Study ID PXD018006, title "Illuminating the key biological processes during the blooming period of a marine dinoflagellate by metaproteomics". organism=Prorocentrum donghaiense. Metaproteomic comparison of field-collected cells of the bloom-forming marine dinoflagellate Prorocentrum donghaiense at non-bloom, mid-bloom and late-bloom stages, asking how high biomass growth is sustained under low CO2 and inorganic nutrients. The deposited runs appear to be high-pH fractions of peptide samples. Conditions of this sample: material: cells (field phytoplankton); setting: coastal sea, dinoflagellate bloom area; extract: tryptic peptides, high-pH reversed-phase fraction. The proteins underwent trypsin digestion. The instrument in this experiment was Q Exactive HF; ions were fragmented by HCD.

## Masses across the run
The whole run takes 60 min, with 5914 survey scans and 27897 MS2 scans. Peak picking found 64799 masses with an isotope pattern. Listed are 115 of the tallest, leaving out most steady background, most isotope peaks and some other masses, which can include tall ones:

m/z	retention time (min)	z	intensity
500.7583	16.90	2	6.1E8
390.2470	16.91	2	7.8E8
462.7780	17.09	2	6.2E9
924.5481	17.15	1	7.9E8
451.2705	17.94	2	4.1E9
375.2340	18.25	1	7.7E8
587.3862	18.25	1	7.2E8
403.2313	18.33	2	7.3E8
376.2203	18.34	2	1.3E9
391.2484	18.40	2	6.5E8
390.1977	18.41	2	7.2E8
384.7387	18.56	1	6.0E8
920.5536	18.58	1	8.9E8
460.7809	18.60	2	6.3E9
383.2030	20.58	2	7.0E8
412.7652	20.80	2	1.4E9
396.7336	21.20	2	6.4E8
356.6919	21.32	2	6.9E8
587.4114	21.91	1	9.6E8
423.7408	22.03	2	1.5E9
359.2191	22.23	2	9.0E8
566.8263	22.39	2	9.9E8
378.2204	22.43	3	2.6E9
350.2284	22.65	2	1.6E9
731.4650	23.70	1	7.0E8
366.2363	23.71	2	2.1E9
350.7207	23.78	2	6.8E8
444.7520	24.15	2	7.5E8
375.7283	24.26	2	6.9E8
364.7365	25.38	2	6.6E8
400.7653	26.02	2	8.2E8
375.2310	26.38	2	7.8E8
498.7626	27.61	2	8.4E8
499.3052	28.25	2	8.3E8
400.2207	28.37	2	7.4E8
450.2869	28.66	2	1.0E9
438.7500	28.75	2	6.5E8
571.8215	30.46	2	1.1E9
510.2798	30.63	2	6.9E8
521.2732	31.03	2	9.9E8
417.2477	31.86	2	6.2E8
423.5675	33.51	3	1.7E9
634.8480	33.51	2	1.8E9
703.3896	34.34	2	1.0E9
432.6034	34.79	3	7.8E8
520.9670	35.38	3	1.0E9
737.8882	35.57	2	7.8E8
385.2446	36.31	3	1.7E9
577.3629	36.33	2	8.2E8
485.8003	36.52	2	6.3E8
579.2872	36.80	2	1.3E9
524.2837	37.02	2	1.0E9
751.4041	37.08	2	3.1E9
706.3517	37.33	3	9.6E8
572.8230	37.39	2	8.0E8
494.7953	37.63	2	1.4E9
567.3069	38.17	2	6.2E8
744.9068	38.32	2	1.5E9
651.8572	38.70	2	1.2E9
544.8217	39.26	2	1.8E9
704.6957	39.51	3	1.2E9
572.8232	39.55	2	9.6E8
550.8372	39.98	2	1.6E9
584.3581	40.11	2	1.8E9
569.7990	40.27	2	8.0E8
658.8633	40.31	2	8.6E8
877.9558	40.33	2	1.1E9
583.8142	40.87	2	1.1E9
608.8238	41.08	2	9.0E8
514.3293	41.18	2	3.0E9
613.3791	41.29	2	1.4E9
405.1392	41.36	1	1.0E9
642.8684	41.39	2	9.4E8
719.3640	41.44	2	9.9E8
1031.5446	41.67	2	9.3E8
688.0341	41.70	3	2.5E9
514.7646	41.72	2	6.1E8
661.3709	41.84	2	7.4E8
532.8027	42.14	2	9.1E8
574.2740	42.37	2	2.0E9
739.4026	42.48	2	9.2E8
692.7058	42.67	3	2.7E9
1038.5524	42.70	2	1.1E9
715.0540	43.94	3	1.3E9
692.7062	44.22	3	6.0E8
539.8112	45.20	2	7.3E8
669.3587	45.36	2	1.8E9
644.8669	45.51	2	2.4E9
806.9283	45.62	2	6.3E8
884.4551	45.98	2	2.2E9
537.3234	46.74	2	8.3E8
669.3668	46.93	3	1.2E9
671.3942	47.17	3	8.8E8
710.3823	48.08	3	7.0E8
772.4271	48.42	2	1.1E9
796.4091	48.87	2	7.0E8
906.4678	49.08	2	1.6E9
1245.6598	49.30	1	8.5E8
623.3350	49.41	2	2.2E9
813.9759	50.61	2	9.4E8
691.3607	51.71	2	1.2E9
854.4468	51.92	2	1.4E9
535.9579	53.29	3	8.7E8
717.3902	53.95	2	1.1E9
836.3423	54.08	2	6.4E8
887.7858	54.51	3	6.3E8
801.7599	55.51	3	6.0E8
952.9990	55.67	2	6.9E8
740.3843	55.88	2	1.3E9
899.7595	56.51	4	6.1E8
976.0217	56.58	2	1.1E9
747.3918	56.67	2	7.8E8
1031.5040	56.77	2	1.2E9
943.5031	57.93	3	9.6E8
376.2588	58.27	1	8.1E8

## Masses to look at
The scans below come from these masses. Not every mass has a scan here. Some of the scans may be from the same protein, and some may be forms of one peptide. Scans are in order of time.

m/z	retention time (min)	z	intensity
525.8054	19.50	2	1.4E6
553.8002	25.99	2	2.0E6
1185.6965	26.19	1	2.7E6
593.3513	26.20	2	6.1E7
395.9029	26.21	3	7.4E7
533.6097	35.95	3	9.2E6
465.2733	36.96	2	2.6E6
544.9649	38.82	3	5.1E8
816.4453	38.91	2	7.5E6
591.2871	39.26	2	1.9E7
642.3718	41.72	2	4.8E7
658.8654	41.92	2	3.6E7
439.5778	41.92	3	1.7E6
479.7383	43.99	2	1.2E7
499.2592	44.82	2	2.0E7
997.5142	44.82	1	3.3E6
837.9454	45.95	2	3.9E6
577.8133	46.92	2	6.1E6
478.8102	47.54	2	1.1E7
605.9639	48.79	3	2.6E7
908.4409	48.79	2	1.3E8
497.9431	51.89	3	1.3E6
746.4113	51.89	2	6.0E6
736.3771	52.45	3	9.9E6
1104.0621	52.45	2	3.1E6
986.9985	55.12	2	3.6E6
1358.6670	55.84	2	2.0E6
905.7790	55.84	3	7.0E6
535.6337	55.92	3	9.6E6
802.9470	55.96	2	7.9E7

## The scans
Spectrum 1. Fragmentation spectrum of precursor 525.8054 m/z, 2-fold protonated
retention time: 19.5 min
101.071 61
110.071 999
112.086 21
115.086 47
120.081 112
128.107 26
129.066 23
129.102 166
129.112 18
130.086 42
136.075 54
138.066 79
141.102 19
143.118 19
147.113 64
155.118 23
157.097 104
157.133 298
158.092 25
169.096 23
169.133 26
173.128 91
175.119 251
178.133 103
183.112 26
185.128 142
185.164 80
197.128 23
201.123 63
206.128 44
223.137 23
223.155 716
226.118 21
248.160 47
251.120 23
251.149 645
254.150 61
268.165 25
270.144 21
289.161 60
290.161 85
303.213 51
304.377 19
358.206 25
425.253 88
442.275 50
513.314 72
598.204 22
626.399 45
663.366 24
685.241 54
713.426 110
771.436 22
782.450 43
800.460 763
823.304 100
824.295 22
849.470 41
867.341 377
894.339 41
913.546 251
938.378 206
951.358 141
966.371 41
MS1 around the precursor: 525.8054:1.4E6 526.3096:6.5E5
Interpretation: HLSSIAPAVR
Match probability: 0.99
Source protein: DEAD box protein 1 (PCOR1329_LOCUS17043, A0ABN9R976, Prorocentrum cordatum)
Labelled peaks: Imm-H at 110.071; Imm-R-17 at 112.086; Imm-R at 129.112; int AP-28 at 141.102; int IA-28 at 157.133; y1-17 at 158.092; int AP at 169.096; int LS-28 at 173.128; y1 at 175.119; int LS-18 at 183.112; int IA at 185.128; int LS at 201.123; a2 at 223.155; b2 at 251.149; int PAV at 268.165; y4-17 at 425.253; y4 at 442.275; y5 at 513.314; y6 at 626.399; y7 at 713.426; y8-18 at 782.450; y8 at 800.460; y9 at 913.546

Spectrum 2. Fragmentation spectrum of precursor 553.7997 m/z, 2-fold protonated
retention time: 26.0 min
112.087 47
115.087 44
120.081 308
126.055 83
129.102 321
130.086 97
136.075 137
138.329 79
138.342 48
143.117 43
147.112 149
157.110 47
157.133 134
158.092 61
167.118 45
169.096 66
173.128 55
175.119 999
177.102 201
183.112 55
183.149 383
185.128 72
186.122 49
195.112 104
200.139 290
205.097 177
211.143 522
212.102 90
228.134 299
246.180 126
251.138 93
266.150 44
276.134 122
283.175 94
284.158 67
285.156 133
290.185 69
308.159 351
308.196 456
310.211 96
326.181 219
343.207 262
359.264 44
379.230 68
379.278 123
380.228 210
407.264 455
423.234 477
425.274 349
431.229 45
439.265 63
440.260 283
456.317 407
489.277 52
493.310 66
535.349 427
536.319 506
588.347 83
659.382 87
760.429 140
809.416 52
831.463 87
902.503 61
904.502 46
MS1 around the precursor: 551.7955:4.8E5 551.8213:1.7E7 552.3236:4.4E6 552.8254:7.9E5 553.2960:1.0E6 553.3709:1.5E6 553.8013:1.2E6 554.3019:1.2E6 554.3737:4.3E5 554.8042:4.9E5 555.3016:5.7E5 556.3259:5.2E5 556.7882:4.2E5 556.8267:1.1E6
Interpretation: GFAATAVQVSR
Match probability: 0.99
Source protein: Uncharacterized protein (PCOR1329_LOCUS83871, A0ABN9YBF9, Prorocentrum cordatum)
Labelled peaks: Imm-R-17 at 112.087; Imm-F at 120.081; y1-17 at 158.092; y1 at 175.119; a2 at 177.102; b2 at 205.097; b3 at 276.134; y3-18 at 343.207; y4 at 489.277; y5 at 588.347; y6 at 659.382; y7 at 760.429; y8 at 831.463; y9 at 902.503

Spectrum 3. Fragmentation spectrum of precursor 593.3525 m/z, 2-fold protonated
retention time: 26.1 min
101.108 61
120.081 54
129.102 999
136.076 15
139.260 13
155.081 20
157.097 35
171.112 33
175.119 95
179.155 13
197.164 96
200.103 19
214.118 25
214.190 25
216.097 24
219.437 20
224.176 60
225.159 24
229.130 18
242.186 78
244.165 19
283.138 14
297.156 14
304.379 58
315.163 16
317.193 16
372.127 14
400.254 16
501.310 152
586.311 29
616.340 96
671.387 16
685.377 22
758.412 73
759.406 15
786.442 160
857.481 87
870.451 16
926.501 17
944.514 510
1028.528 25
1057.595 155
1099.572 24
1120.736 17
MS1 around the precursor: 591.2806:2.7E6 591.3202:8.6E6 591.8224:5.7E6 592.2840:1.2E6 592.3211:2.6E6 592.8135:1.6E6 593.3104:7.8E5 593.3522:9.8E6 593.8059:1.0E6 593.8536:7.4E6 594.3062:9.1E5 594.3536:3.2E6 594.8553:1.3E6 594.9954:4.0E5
Interpretation: KLSAGIDAIAAR
Match probability: 0.99
Source protein: Uncharacterized protein (PCOR1329_LOCUS34950, A0ABN9T2L5, Prorocentrum cordatum)
Labelled peaks: a1 at 101.108; int GI at 171.112; y1 at 175.119; a2 at 214.190; int SAG at 216.097; b2-18 at 224.176; b2-17 at 225.159; y2-17 at 229.130; b2 at 242.186; y3 at 317.193; b4 at 400.254; y5 at 501.310; y6 at 616.340; b7 at 685.377; y8 at 786.442; y9 at 857.481; y10-18 at 926.501; y10 at 944.514; y11 at 1057.595

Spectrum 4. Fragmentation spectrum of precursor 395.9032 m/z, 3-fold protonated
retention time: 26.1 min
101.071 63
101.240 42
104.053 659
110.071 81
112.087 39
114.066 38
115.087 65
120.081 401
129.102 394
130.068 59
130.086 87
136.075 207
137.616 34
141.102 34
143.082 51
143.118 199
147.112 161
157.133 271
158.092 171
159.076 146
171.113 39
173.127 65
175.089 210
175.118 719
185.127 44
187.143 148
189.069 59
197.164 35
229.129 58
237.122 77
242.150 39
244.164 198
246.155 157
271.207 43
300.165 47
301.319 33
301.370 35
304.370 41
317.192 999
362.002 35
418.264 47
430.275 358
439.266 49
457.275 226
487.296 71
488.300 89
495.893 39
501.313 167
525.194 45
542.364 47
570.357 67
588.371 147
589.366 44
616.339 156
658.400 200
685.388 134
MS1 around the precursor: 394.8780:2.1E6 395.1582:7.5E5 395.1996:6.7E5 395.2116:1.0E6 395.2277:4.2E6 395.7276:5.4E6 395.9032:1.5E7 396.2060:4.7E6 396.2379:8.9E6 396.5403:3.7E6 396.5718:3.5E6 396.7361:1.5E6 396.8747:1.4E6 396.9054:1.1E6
The same neutral mass as scan 3, in a different charge state and at about the same time. The peaks in common include scan 3's b7, y1, y3, y5 and y6.
Interpretation: KLSAGIDAIAAR
Match probability: 0.99
Source protein: Uncharacterized protein (PCOR1329_LOCUS34950, A0ABN9T2L5, Prorocentrum cordatum)
Labelled peaks: Imm-R-17 at 112.087; int AA-28 at 115.087; int AA at 143.082; int GI-28 at 143.118; int AI-28 at 157.133; y1-17 at 158.092; int SA at 159.076; int GI at 171.113; y1 at 175.118; int AI at 185.127; y2-17 at 229.129; int AGI at 242.150; y2 at 246.155; y3-17 at 300.165; y3 at 317.192; y4 at 430.275; b5-18 at 439.266; b5 at 457.275; y5 at 501.313; a6 at 542.364; b6 at 570.357; y6 at 616.339; b7 at 685.388

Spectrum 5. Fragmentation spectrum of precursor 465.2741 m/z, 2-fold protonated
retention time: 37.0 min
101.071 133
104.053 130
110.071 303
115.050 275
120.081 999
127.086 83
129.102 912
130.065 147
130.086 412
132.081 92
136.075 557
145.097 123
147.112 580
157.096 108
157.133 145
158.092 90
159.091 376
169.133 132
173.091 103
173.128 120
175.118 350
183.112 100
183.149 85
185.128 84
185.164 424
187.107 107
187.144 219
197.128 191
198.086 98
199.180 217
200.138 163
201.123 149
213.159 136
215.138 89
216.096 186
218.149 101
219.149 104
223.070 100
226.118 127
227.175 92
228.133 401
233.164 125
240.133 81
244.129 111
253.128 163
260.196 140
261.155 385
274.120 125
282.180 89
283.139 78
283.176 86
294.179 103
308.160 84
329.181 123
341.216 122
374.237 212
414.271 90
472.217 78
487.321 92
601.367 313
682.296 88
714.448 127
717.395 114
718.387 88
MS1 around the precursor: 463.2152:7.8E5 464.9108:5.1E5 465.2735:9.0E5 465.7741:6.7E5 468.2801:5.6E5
Interpretation: [Carbamyl]-ATINILNK
Match probability: 0.85
Competing matches: other (0.15)
Source protein: Cilia- and flagella-associated protein 157 (PCOR1329_LOCUS3915, A0ABN9PKZ8, Prorocentrum cordatum)
Labelled peaks: b1 at 115.050; y1-18 at 129.102; y1-17 at 130.086; y1 at 147.112; b2-18 at 198.086; b2 at 216.096; y2-17 at 244.129; y2 at 261.155; b3 at 329.181; int INI at 341.216; y3 at 374.237; y4 at 487.321; y5 at 601.367; y6 at 714.448

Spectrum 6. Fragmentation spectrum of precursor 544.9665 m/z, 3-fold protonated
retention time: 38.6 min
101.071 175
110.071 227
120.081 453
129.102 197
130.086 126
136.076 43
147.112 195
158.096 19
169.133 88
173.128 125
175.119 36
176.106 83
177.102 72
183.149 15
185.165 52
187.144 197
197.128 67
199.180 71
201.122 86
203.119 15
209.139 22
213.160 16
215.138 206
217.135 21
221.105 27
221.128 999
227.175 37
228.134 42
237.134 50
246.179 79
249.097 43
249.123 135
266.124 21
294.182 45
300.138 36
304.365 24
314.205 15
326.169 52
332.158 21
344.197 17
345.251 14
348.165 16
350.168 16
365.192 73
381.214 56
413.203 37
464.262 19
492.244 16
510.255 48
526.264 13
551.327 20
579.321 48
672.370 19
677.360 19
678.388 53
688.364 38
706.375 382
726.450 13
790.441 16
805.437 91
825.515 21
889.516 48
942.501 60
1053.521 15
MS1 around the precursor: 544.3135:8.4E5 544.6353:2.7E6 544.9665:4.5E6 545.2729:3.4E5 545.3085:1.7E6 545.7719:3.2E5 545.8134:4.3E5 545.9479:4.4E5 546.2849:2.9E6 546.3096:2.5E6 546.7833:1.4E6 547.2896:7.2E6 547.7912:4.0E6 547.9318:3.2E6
Interpretation: TFTLVQHVPVESFK picked at isotope +1
Match probability: 0.99
Source protein: 60S ribosomal protein L31 (PCOR1329_LOCUS19084, A0ABN9RAM5, Prorocentrum cordatum)
Labelled peaks: Imm-Q at 101.071; Imm-H at 110.071; Imm-F at 120.081; y1-18 at 129.102; y1-17 at 130.086; y1 at 147.112; int VP-28 at 169.133; int LV-28 at 185.165; int TL-28 at 187.144; int VP at 197.128; int HV-28 at 209.139; int LV at 213.160; int TL at 215.138; a2 at 221.128; int VQ at 228.134; int HV at 237.134; b2 at 249.123; int QH at 266.124; y2 at 294.182; int TLV at 314.205; int PVE at 326.169; b3-18 at 332.158; b3 at 350.168; int VQH at 365.192; y3 at 381.214; int PVES at 413.203; int VQHV at 464.262; y4-18 at 492.244; y4 at 510.255; b6-18 at 672.370; y6-18 at 688.364; y6 at 706.375; y7 at 805.437; y8 at 942.501

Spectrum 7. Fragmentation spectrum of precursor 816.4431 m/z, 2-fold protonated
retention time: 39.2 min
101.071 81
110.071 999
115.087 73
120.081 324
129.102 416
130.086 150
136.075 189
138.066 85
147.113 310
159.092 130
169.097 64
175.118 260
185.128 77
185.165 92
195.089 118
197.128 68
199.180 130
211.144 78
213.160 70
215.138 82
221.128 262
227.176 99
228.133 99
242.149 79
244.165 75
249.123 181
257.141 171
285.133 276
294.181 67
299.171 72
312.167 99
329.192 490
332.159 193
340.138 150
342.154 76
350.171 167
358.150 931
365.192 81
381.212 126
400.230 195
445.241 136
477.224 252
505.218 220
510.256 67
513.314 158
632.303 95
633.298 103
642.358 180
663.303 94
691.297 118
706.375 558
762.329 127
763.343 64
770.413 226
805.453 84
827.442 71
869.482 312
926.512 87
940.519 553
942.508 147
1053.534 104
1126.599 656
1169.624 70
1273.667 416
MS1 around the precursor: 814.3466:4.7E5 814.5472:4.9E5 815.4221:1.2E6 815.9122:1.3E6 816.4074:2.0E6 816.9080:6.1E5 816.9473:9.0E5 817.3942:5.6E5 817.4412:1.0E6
Interpretation: TFTLVQHVPVESFK
Match probability: 0.99
Source protein: 60S ribosomal protein L31 (PCOR1329_LOCUS19084, A0ABN9RAM5, Prorocentrum cordatum)
Labelled peaks: Imm-Q at 101.071; Imm-H at 110.071; Imm-F at 120.081; y1-18 at 129.102; y1-17 at 130.086; y1 at 147.113; a2 at 221.128; b2 at 249.123; y2 at 294.181; b3-18 at 332.159; b3 at 350.171; int VQH at 365.192; y3 at 381.212; b4-18 at 445.241; y4 at 510.256; y6 at 706.375; y7 at 805.453; b7 at 827.442; b8 at 926.512; y8 at 942.508; y9-17 at 1053.534; y10 at 1169.624

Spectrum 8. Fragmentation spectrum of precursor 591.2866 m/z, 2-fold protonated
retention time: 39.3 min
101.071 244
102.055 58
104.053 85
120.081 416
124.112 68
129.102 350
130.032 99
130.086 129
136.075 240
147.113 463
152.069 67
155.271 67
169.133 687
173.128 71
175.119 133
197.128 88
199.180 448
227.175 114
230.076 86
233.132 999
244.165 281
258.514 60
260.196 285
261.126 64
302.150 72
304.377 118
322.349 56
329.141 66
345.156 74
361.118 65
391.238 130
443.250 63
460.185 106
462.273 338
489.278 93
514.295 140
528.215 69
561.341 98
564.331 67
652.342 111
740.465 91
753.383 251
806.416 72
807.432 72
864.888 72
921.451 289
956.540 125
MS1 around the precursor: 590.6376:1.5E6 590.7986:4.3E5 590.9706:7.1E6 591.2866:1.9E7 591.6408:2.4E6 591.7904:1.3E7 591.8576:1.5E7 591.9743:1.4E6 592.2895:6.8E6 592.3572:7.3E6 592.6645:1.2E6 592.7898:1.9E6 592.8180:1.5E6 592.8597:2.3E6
Interpretation: unknown

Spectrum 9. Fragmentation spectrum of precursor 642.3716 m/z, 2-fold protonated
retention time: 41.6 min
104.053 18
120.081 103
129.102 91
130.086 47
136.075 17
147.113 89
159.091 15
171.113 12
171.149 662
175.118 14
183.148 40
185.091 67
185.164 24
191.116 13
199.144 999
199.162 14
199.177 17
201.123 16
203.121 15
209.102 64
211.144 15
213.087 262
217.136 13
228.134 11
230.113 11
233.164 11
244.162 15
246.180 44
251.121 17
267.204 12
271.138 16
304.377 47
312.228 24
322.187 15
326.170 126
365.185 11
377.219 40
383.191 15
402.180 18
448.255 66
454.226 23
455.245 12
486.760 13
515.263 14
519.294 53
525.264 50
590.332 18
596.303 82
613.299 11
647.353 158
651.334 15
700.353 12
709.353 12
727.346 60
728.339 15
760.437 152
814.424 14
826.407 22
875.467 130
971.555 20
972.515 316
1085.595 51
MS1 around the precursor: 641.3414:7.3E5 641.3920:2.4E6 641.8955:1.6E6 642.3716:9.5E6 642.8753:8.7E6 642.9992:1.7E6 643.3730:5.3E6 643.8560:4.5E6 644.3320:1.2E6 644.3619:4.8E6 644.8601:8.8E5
Interpretation: VVLPDLGAAAMVK
Match probability: 0.99
Source protein: Uncharacterized protein (PCOR1329_LOCUS15459, A0ABN9QZ98, Prorocentrum cordatum)
Labelled peaks: Imm-M at 104.053; y1-18 at 129.102; y1-17 at 130.086; y1 at 147.113; int LG at 171.113; a2 at 171.149; int LP-28 at 183.148; int PD-28 at 185.091; b2 at 199.144; int LP at 211.144; int PD at 213.087; y2 at 246.180; int GAAA at 271.138; b3 at 312.228; int LPD at 326.170; y3 at 377.219; int PDLG at 383.191; y4 at 448.255; int PDLGA at 454.226; y10^2 at 486.760; y5 at 519.294; int PDLGAA at 525.264; y6 at 590.332; y7 at 647.353; y8 at 760.437; y9 at 875.467; y10 at 972.515; y11 at 1085.595

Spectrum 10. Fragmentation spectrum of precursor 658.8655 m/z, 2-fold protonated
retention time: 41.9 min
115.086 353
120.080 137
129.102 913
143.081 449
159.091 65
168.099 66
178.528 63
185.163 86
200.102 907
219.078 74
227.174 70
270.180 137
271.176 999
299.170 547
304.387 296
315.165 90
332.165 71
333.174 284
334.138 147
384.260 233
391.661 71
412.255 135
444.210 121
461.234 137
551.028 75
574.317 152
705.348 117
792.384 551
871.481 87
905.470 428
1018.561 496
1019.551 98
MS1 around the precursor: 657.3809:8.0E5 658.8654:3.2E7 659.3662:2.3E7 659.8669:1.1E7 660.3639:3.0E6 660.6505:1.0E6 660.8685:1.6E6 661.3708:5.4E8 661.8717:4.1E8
Interpretation: AAGVILSMIQEGK
Match probability: 0.99
Source protein: RuvB-like helicase (PCOR1329_LOCUS27677, A0ABN9S9B1, Prorocentrum cordatum)
Labelled peaks: a2 at 115.086; y1-18 at 129.102; b2 at 143.081; b3 at 200.102; int SM at 219.078; int IL at 227.174; int GVI at 270.180; a4 at 271.176; b4 at 299.170; y3-18 at 315.165; int LSM at 332.165; y3 at 333.174; a5 at 384.260; b5 at 412.255; y4-17 at 444.210; y4 at 461.234; y5 at 574.317; y6 at 705.348; y7 at 792.384; y8 at 905.470; y9 at 1018.561

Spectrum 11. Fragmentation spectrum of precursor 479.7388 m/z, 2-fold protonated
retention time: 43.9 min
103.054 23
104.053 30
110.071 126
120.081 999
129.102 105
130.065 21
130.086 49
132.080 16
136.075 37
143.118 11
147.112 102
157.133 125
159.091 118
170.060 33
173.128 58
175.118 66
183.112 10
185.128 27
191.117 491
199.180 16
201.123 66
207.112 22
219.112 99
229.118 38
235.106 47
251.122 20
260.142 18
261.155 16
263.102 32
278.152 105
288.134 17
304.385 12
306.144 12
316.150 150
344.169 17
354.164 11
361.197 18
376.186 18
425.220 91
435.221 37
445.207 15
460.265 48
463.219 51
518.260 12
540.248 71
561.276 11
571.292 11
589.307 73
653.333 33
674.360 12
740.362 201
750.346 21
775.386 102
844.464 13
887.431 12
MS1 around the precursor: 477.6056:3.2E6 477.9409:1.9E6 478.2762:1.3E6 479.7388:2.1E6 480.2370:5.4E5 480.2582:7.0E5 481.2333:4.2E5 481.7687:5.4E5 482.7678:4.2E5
Interpretation: AFSLDFMK
Match probability: 0.99
Source protein: Carboxypeptidase (PCOR1329_LOCUS14665, A0ABN9QVX1, Prorocentrum cordatum)
Labelled peaks: Imm-M at 104.053; Imm-F at 120.081; y1-18 at 129.102; y1-17 at 130.086; y1 at 147.112; int SL-28 at 173.128; int SL-18 at 183.112; a2 at 191.117; int SL at 201.123; int FS-28 at 207.112; b2 at 219.112; int LD at 229.118; int FS at 235.106; y2-18 at 260.142; int DF at 263.102; y2 at 278.152; b3-18 at 288.134; b3 at 306.144; int SLD at 316.150; int LDF at 376.186; y3 at 425.220; int FSLD at 463.219; y4 at 540.248; y5 at 653.333; y6 at 740.362; y7 at 887.431

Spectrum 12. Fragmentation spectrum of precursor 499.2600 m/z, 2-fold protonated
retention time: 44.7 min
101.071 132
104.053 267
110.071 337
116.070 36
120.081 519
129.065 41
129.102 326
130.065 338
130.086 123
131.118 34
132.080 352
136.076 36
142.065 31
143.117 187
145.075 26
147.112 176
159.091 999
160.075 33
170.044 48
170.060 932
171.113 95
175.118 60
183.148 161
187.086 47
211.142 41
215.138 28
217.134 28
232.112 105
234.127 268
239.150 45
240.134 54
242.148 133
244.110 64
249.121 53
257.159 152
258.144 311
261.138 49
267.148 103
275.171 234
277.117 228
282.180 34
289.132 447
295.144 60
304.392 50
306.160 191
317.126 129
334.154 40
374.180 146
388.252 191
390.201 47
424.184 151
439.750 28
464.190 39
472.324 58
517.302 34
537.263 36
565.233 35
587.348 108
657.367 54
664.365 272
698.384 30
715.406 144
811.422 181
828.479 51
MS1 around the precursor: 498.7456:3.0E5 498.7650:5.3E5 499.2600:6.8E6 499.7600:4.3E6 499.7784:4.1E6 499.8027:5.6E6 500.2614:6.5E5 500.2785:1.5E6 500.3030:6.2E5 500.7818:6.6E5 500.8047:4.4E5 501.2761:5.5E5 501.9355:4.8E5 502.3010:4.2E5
Interpretation: WFFEIQK
Match probability: 0.99
Source protein: Dynamin-type G domain-containing protein (PCOR1329_LOCUS71379, A0ABN9X1G9, Prorocentrum cordatum)
Labelled peaks: Imm-Q at 101.071; Imm-F at 120.081; y1-18 at 129.102; y1-17 at 130.086; y1 at 147.112; Imm-W at 159.091; y2-18 at 257.159; y2-17 at 258.144; y2 at 275.171; a2 at 306.160; b2 at 334.154; y3 at 388.252; int FEI at 390.201; int FFE at 424.184; y4 at 517.302; y5 at 664.365; y6 at 811.422

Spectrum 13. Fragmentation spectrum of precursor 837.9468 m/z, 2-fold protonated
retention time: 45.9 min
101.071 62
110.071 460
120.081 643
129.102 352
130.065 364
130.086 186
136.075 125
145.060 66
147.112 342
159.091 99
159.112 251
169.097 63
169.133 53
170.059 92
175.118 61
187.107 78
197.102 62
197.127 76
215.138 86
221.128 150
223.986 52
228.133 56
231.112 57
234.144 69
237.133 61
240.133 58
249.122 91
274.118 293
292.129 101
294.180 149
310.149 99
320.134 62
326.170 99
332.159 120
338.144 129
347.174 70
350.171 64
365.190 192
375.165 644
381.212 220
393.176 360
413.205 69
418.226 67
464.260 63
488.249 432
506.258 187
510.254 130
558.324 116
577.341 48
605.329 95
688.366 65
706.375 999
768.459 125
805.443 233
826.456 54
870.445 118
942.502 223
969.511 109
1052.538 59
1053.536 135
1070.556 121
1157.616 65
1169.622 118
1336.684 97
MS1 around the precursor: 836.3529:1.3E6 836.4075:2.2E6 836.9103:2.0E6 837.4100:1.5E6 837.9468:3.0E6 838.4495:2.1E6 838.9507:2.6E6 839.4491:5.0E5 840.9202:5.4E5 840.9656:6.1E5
Compared with scan 7, the neutral mass is about 43.01 Da heavier. Recurring here: that scan's y1, y2, y3, y4, y6, y7, y8 and y10. Shifted by that mass: that scan's b2 to 292.129, b3 to 393.176, b7 to 870.445, b8 to 969.511.
Interpretation: [Carbamyl]-TFTLVQHVPVESFK
Match probability: 0.90
Source protein: 60S ribosomal protein L31 (PCOR1329_LOCUS19084, A0ABN9RAM5, Prorocentrum cordatum)
Labelled peaks: Imm-Q at 101.071; Imm-H at 110.071; Imm-F at 120.081; y1-18 at 129.102; y1-17 at 130.086; b1 at 145.060; y1 at 147.112; int VP-28 at 169.133; int VP at 197.127; int TL at 215.138; int FT-28 at 221.128; int VQ at 228.133; int FT-18 at 231.112; int HV at 237.133; int FT at 249.122; b2-18 at 274.118; b2 at 292.129; y2 at 294.180; int PVE at 326.170; int VQH at 365.190; b3-18 at 375.165; y3 at 381.212; b3 at 393.176; int PVES at 413.205; int VQHV at 464.260; b4-18 at 488.249; b4 at 506.258; y4 at 510.254; b5 at 605.329; y6-18 at 688.366; y6 at 706.375; y7 at 805.443; b7 at 870.445; y8 at 942.502; b8 at 969.511; y9-17 at 1053.536; y9 at 1070.556; y10 at 1169.622

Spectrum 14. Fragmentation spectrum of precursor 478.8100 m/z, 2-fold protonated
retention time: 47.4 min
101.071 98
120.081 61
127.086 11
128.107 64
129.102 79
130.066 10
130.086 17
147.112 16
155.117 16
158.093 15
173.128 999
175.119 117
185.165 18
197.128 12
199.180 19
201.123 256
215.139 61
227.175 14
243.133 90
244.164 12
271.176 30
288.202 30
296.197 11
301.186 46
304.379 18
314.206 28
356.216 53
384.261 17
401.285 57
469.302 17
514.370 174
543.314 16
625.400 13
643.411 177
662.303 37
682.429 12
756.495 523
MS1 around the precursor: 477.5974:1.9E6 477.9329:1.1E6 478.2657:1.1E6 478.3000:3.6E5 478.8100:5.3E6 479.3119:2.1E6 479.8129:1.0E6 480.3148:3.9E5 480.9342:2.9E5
Interpretation: TVLELLIR
Match probability: 0.99
Source protein: Aminotransferase class I/classII large domain-containing protein (PCOR1329_LOCUS71255, A0ABN9WWL4, Prorocentrum cordatum)
Labelled peaks: y1-17 at 158.093; a2 at 173.128; y1 at 175.119; int LL-28 at 199.180; b2 at 201.123; int LE-28 at 215.139; int LL at 227.175; int LE at 243.133; y2-17 at 271.176; y2 at 288.202; b3-18 at 296.197; b3 at 314.206; int LEL at 356.216; y3-17 at 384.261; y3 at 401.285; int LELL at 469.302; y4 at 514.370; y5-18 at 625.400; y5 at 643.411; y6 at 756.495

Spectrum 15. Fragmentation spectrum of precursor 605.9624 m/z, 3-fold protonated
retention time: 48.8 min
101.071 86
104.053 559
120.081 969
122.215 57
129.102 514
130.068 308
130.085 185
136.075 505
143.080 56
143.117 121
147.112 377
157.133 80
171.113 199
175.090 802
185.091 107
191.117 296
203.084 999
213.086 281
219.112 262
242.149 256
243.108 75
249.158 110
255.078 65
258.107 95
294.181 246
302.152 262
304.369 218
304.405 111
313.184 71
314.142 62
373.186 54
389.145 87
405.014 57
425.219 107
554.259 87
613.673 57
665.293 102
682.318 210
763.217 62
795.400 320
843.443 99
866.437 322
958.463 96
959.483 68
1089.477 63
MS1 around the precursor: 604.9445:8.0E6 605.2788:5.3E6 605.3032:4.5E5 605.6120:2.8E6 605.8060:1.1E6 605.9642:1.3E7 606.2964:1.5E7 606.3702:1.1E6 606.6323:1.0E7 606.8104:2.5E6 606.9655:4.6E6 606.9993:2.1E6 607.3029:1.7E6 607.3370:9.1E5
Interpretation: MAVAFAGNSTAIQEMFK
Match probability: 0.99
Source protein: Tubulin alpha chain (PCOR1329_LOCUS12374, A0ABN9QL57, Prorocentrum cordatum)
Labelled peaks: Imm-Q at 101.071; Imm-M at 104.053; Imm-F at 120.081; y1-18 at 129.102; y1-17 at 130.085; int AV-28 at 143.117; y1 at 147.112; int AV at 171.113; a2 at 175.090; int AF-28 at 191.117; b2 at 203.084; int AF at 219.112; int IQ at 242.149; int AGN at 243.108; int QE at 258.107; y2 at 294.181; b3 at 302.152; int AIQ at 313.184; b4 at 373.186; int QEM at 389.145; y3 at 425.219; y4 at 554.259; y5-17 at 665.293; y5 at 682.318; y6 at 795.400; y7 at 866.437

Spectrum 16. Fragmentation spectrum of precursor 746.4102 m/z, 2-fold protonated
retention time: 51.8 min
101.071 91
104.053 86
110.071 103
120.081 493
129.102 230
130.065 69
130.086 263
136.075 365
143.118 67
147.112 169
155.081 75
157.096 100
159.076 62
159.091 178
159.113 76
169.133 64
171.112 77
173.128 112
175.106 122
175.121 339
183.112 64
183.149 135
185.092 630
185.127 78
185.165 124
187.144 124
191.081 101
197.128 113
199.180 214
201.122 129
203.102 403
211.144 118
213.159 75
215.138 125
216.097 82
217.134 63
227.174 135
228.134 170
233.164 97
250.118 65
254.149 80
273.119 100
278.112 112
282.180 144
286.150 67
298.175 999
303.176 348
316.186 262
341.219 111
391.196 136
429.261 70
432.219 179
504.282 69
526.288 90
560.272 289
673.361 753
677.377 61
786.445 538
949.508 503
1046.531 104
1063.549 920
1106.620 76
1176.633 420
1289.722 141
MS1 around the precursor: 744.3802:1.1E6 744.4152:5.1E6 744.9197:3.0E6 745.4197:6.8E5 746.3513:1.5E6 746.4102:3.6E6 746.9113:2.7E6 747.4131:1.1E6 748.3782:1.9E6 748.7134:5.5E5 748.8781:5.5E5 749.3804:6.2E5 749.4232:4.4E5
Interpretation: TTLLNYILQEQR
Match probability: 0.99
Source protein: CobW/HypB/UreG nucleotide-binding domain-containing protein (PCOR1329_LOCUS56747, A0ABN9VCF0, Prorocentrum cordatum)
Labelled peaks: Imm-Q at 101.071; Imm-Y at 136.075; a2 at 175.106; y1 at 175.121; b2-18 at 185.092; int TL-28 at 187.144; int TL-18 at 197.128; int LL-28 at 199.180; b2 at 203.102; int TL at 215.138; int LL at 227.174; int LN at 228.134; int NY-28 at 250.118; int NY at 278.112; y2-17 at 286.150; b3-18 at 298.175; y2 at 303.176; b3 at 316.186; int LLN at 341.219; int LNY at 391.196; y3 at 432.219; int LLNY at 504.282; b5-17 at 526.288; y4 at 560.272; y5 at 673.361; y6 at 786.445; y7 at 949.508; y8-17 at 1046.531; y8 at 1063.549; y9 at 1176.633; y10 at 1289.722

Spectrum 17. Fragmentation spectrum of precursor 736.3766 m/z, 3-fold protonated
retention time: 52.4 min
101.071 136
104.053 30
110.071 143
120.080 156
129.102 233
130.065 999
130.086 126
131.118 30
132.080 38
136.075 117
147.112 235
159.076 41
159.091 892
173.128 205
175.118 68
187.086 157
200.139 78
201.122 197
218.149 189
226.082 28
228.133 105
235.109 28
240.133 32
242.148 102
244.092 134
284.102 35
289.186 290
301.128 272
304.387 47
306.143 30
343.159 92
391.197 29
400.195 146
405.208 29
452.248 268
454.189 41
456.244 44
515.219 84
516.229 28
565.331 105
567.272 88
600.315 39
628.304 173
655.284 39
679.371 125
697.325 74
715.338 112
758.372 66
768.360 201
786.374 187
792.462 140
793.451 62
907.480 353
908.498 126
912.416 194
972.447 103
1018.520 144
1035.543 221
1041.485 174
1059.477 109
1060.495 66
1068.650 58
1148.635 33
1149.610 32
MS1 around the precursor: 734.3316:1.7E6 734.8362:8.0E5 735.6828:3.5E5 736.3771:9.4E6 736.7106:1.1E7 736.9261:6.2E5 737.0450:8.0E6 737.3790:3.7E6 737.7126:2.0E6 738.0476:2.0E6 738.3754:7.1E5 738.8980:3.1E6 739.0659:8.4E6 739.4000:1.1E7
Interpretation: YHVDLSAWSLQDLNLYAAK
Match probability: 0.99
Source protein: Glycosyl transferase family 25 domain-containing protein (PCOR1329_LOCUS47808, A0ABN9UEB7, Prorocentrum cordatum)
Labelled peaks: Imm-Q at 101.071; Imm-H at 110.071; y1-18 at 129.102; y1-17 at 130.086; Imm-Y at 136.075; y1 at 147.112; int SA at 159.076; Imm-W at 159.091; y2-18 at 200.139; y2-17 at 201.122; y2 at 218.149; int LN at 228.133; int YA at 235.109; int LQ at 242.148; int QD at 244.092; y3 at 289.186; b2 at 301.128; int YAA at 306.143; int DLN at 343.159; int NLY at 391.197; b3 at 400.195; y4 at 452.248; int DLNL at 456.244; b4 at 515.219; y5 at 565.331; a5 at 600.315; b5 at 628.304; y6 at 679.371; b6-18 at 697.325; b6 at 715.338; b7-18 at 768.360; b7 at 786.374; y7 at 792.462; y8 at 907.480; b8 at 972.447; y9-17 at 1018.520; y9 at 1035.543; b9-18 at 1041.485; b9 at 1059.477; y10 at 1148.635

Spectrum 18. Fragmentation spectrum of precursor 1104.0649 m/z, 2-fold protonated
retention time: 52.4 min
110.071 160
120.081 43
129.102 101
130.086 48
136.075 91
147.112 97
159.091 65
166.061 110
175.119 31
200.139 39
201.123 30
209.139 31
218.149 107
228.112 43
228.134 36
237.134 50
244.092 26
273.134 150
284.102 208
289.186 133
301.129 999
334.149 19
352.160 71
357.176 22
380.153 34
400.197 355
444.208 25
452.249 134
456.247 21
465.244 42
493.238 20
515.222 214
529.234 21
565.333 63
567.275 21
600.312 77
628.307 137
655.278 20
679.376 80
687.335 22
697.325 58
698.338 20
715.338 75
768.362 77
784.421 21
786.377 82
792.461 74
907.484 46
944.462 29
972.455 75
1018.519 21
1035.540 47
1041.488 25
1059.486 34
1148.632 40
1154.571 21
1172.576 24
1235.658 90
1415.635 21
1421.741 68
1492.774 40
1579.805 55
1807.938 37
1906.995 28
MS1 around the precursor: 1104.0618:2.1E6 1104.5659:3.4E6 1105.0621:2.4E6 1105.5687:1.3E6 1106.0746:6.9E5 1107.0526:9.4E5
Same neutral mass as scan 17, in a different charge state and at about the same time. The peaks in common include scan 17's y3, y4, y5, y6, y7, y8, y9 and y10.
Interpretation: YHVDLSAWSLQDLNLYAAK
Match probability: 0.90
Source protein: Glycosyl transferase family 25 domain-containing protein (PCOR1329_LOCUS47808, A0ABN9UEB7, Prorocentrum cordatum)
Labelled peaks: Imm-H at 110.071; y1-18 at 129.102; y1-17 at 130.086; Imm-Y at 136.075; y1 at 147.112; Imm-W at 159.091; y2-18 at 200.139; y2-17 at 201.123; int HV-28 at 209.139; y2 at 218.149; int LN at 228.134; int HV at 237.134; int QD at 244.092; a2 at 273.134; y3 at 289.186; b2 at 301.129; int HVD at 352.160; int LQD at 357.176; b3 at 400.197; int SLQD at 444.208; y4 at 452.249; int DLNL at 456.247; int HVDL at 465.244; b4 at 515.222; y5 at 565.333; a5 at 600.312; b5 at 628.307; y6 at 679.376; b6-18 at 697.325; b6 at 715.338; b7-18 at 768.362; b7 at 786.377; y7 at 792.461; y8 at 907.484; a8 at 944.462; b8 at 972.455; y9-17 at 1018.519; y9 at 1035.540; b9 at 1059.486; y10 at 1148.632; b10 at 1172.576; y11 at 1235.658; y12 at 1421.741; y13 at 1492.774; y14 at 1579.805; y17 at 1906.995

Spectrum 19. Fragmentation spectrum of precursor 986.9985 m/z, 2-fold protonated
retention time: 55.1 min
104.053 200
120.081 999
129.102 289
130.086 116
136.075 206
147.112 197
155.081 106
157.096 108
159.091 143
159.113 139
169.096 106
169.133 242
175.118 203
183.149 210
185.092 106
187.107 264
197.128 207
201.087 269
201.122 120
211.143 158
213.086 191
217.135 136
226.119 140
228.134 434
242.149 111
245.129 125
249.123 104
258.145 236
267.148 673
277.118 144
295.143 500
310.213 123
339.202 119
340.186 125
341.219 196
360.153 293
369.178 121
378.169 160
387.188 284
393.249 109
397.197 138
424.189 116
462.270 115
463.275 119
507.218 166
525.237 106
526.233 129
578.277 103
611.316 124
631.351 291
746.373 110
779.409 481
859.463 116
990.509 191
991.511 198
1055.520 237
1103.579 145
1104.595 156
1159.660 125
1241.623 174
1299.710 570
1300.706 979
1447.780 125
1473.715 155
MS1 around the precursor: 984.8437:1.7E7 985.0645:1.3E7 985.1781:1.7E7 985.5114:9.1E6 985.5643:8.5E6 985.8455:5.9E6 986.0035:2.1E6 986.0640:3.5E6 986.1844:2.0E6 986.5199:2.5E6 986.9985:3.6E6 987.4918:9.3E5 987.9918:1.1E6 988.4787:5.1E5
Interpretation: SVAEITMSVFEPASMFVK
Match probability: 0.90
Source protein: Tubulin alpha chain (PCOR1329_LOCUS12374, A0ABN9QL57, Prorocentrum cordatum)
Labelled peaks: Imm-M at 104.053; Imm-F at 120.081; y1-18 at 129.102; y1-17 at 130.086; y1 at 147.112; a2 at 159.113; b2-18 at 169.096; b2 at 187.107; b3 at 258.145; b4-18 at 369.178; b4 at 387.188; y3 at 393.249; y5 at 611.316; y7 at 779.409; y9 at 1055.520; y11 at 1241.623; y13 at 1473.715

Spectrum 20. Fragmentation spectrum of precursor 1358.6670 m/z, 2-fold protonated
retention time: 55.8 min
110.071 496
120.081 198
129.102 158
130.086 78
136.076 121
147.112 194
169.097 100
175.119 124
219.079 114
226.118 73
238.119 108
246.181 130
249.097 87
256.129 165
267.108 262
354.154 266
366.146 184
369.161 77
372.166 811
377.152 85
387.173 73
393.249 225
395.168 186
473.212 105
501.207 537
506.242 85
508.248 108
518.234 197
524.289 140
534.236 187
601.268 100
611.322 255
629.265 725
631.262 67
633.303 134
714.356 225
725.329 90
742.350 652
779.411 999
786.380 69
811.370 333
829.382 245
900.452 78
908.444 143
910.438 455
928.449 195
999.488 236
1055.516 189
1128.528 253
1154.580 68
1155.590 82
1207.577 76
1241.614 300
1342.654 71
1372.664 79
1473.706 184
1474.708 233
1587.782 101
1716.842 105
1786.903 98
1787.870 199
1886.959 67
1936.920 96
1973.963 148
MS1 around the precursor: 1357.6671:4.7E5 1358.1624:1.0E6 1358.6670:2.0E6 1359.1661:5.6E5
Interpretation: AYHEQLSVAEITMSVFEPASMFVK picked at isotope +2
Match probability: 0.95
Source protein: Tubulin alpha chain (PCOR1329_LOCUS12374, A0ABN9QL57, Prorocentrum cordatum)
Labelled peaks: Imm-H at 110.071; Imm-F at 120.081; y1-18 at 129.102; y1-17 at 130.086; Imm-Y at 136.076; y1 at 147.112; int PA at 169.097; int MS at 219.079; int PAS-18 at 238.119; y2 at 246.181; int HE-18 at 249.097; int PAS at 256.129; int HE at 267.108; b3-18 at 354.154; int SMF at 366.146; b3 at 372.166; y3 at 393.249; int HEQ at 395.168; a4 at 473.212; b4 at 501.207; int HEQL at 508.248; y4 at 524.289; int PASMF at 534.236; a5 at 601.268; y5 at 611.322; b5 at 629.265; int PASMFV at 633.303; a6 at 714.356; b6-17 at 725.329; b6 at 742.350; y7 at 779.411; b7-18 at 811.370; b7 at 829.382; a8 at 900.452; y8 at 908.444; b8-18 at 910.438; b8 at 928.449; b9 at 999.488; y9 at 1055.516; b10 at 1128.528; y10 at 1154.580; y10 M+1 at 1155.590; b11 at 1241.614; b12 at 1342.654; y12 at 1372.664; b13 at 1473.706; b13 M+1 at 1474.708

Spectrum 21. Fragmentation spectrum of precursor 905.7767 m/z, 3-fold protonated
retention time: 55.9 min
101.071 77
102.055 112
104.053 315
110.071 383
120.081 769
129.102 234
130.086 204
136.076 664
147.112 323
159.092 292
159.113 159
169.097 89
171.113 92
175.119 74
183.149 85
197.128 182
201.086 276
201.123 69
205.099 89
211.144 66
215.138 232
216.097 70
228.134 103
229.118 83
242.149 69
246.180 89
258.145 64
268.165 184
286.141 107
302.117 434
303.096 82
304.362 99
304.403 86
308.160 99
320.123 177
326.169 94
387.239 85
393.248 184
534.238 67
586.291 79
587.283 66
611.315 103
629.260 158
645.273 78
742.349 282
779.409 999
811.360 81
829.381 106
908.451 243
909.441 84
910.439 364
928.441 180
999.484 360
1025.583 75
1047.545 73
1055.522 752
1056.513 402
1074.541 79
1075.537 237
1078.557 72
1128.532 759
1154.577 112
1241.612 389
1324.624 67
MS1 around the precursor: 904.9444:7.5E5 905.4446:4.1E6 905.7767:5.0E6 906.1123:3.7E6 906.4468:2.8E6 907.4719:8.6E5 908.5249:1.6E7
Interpretation: AYHEQLSVAEITMSVFEPASMFVK picked at isotope +1
Match probability: 0.85
Competing matches: AYHEQLSVAEITMSVFEPSAMFVK picked at isotope +1 (0.15)
Different peptides fit this precursor.
Source protein: Tubulin alpha chain (PCOR1329_LOCUS12374, A0ABN9QL57, Prorocentrum cordatum)
Labelled peaks (top candidate): Imm-Q at 101.071; Imm-E at 102.055; Imm-M at 104.053; Imm-H at 110.071; Imm-F at 120.081; y1-18 at 129.102; y1-17 at 130.086; Imm-Y at 136.076; y1 at 147.112; int PA at 169.097; int VA at 171.113; y3^2 at 197.128; int AE at 201.086; int LS at 201.123; int IT at 215.138; int QL at 242.149; y2 at 246.180; int SVA at 258.145; y3 at 393.248; int PASMF at 534.238; y5 at 611.315; b5 at 629.260; b6 at 742.349; y7 at 779.409; b7 at 829.381; y8 at 908.451; b8-18 at 910.439; b8 at 928.441; b9 at 999.484; y9 at 1055.522; b10 at 1128.532; y10 at 1154.577; b11 at 1241.612

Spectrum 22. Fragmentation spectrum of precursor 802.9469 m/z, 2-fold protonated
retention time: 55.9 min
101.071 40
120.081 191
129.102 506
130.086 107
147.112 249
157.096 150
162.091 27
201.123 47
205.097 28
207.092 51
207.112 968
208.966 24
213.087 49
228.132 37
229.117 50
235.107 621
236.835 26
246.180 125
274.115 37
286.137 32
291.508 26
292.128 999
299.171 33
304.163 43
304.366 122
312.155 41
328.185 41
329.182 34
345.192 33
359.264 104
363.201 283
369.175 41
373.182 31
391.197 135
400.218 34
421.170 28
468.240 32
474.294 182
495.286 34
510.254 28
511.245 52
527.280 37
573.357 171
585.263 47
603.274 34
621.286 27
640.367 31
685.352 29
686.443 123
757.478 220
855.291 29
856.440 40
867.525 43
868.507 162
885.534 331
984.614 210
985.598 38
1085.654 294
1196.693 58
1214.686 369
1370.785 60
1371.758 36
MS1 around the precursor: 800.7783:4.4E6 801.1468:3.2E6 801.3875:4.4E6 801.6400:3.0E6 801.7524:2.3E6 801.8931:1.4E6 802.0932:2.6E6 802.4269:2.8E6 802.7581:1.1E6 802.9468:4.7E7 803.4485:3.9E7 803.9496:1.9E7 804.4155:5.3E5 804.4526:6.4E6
Interpretation: not identified

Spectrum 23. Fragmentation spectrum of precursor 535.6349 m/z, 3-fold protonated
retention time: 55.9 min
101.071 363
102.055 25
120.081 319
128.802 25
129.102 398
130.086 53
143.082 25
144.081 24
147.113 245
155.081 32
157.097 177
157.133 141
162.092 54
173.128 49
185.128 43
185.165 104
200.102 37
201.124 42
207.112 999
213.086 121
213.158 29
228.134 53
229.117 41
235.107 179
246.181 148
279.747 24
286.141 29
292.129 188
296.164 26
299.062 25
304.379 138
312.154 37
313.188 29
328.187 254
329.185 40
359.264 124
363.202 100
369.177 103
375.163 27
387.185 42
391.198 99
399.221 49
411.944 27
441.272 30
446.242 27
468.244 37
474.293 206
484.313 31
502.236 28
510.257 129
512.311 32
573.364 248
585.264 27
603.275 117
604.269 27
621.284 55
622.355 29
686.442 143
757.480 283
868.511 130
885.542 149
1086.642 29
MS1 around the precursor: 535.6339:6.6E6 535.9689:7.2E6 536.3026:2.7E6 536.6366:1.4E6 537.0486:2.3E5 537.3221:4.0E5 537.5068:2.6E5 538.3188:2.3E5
Interpretation: none found

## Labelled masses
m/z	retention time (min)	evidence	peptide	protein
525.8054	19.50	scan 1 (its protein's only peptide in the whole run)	HLSSIAPAVR	DEAD box protein 1 (A0ABN9R976) (rests on one peptide)
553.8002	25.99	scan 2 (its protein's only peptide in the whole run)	GFAATAVQVSR	Uncharacterized protein (A0ABN9YBF9) (rests on one peptide)
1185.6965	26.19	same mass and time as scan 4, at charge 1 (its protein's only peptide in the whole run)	KLSAGIDAIAAR	Uncharacterized protein (A0ABN9T2L5) (rests on one peptide)
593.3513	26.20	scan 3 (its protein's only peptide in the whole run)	KLSAGIDAIAAR	Uncharacterized protein (A0ABN9T2L5) (rests on one peptide)
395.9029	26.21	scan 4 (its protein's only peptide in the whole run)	KLSAGIDAIAAR	Uncharacterized protein (A0ABN9T2L5) (rests on one peptide)
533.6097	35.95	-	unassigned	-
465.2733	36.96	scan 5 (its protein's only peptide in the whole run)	[Carbamyl]-ATINILNK	Cilia- and flagella-associated protein 157 (A0ABN9PKZ8) (rests on one peptide)
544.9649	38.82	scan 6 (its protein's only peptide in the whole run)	TFTLVQHVPVESFK picked at isotope +1	60S ribosomal protein L31 (A0ABN9RAM5) (rests on one peptide)
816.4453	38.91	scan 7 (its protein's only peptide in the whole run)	TFTLVQHVPVESFK	60S ribosomal protein L31 (A0ABN9RAM5) (rests on one peptide)
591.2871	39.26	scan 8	unassigned	-
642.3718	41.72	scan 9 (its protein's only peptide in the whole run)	VVLPDLGAAAMVK	Uncharacterized protein (A0ABN9QZ98) (rests on one peptide)
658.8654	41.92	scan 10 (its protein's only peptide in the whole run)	AAGVILSMIQEGK	RuvB-like helicase (A0ABN9S9B1) (rests on one peptide)
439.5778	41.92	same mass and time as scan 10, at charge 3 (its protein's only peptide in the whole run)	AAGVILSMIQEGK	RuvB-like helicase (A0ABN9S9B1) (rests on one peptide)
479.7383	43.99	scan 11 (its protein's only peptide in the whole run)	AFSLDFMK	Carboxypeptidase (A0ABN9QVX1) (rests on one peptide)
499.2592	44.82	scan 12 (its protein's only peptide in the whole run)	WFFEIQK	Dynamin-type G domain-containing protein (A0ABN9X1G9) (rests on one peptide)
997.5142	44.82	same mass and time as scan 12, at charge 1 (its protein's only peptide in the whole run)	WFFEIQK	Dynamin-type G domain-containing protein (A0ABN9X1G9) (rests on one peptide)
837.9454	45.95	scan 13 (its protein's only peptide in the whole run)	[Carbamyl]-TFTLVQHVPVESFK	60S ribosomal protein L31 (A0ABN9RAM5) (rests on one peptide)
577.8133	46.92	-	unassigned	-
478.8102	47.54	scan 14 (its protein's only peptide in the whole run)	TVLELLIR	Aminotransferase class I/classII large domain-containing protein (A0ABN9WWL4) (rests on one peptide)
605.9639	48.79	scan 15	MAVAFAGNSTAIQEMFK	Tubulin alpha chain (A0ABN9QL57)
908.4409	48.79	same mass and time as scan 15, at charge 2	MAVAFAGNSTAIQEMFK	Tubulin alpha chain (A0ABN9QL57)
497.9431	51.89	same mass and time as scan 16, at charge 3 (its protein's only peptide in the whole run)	TTLLNYILQEQR	CobW/HypB/UreG nucleotide-binding domain-containing protein (A0ABN9VCF0) (rests on one peptide)
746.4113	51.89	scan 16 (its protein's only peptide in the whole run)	TTLLNYILQEQR	CobW/HypB/UreG nucleotide-binding domain-containing protein (A0ABN9VCF0) (rests on one peptide)
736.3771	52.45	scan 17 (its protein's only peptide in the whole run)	YHVDLSAWSLQDLNLYAAK	Glycosyl transferase family 25 domain-containing protein (A0ABN9UEB7) (rests on one peptide)
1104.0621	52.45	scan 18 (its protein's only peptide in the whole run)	YHVDLSAWSLQDLNLYAAK	Glycosyl transferase family 25 domain-containing protein (A0ABN9UEB7) (rests on one peptide)
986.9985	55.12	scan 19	SVAEITMSVFEPASMFVK	Tubulin alpha chain (A0ABN9QL57)
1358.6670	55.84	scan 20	AYHEQLSVAEITMSVFEPASMFVK picked at isotope +2	Tubulin alpha chain (A0ABN9QL57)
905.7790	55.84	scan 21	AYHEQLSVAEITMSVFEPASMFVK picked at isotope +1	Tubulin alpha chain (A0ABN9QL57)
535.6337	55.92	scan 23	unassigned	-
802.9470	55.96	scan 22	unassigned	-

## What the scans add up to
- Scans 15, 19, 20 and 21: 3 peptides of Tubulin alpha chain (PCOR1329_LOCUS12374, A0ABN9QL57, Prorocentrum cordatum). These scans cover residues 39-55 and 348-371 of its 672 residues.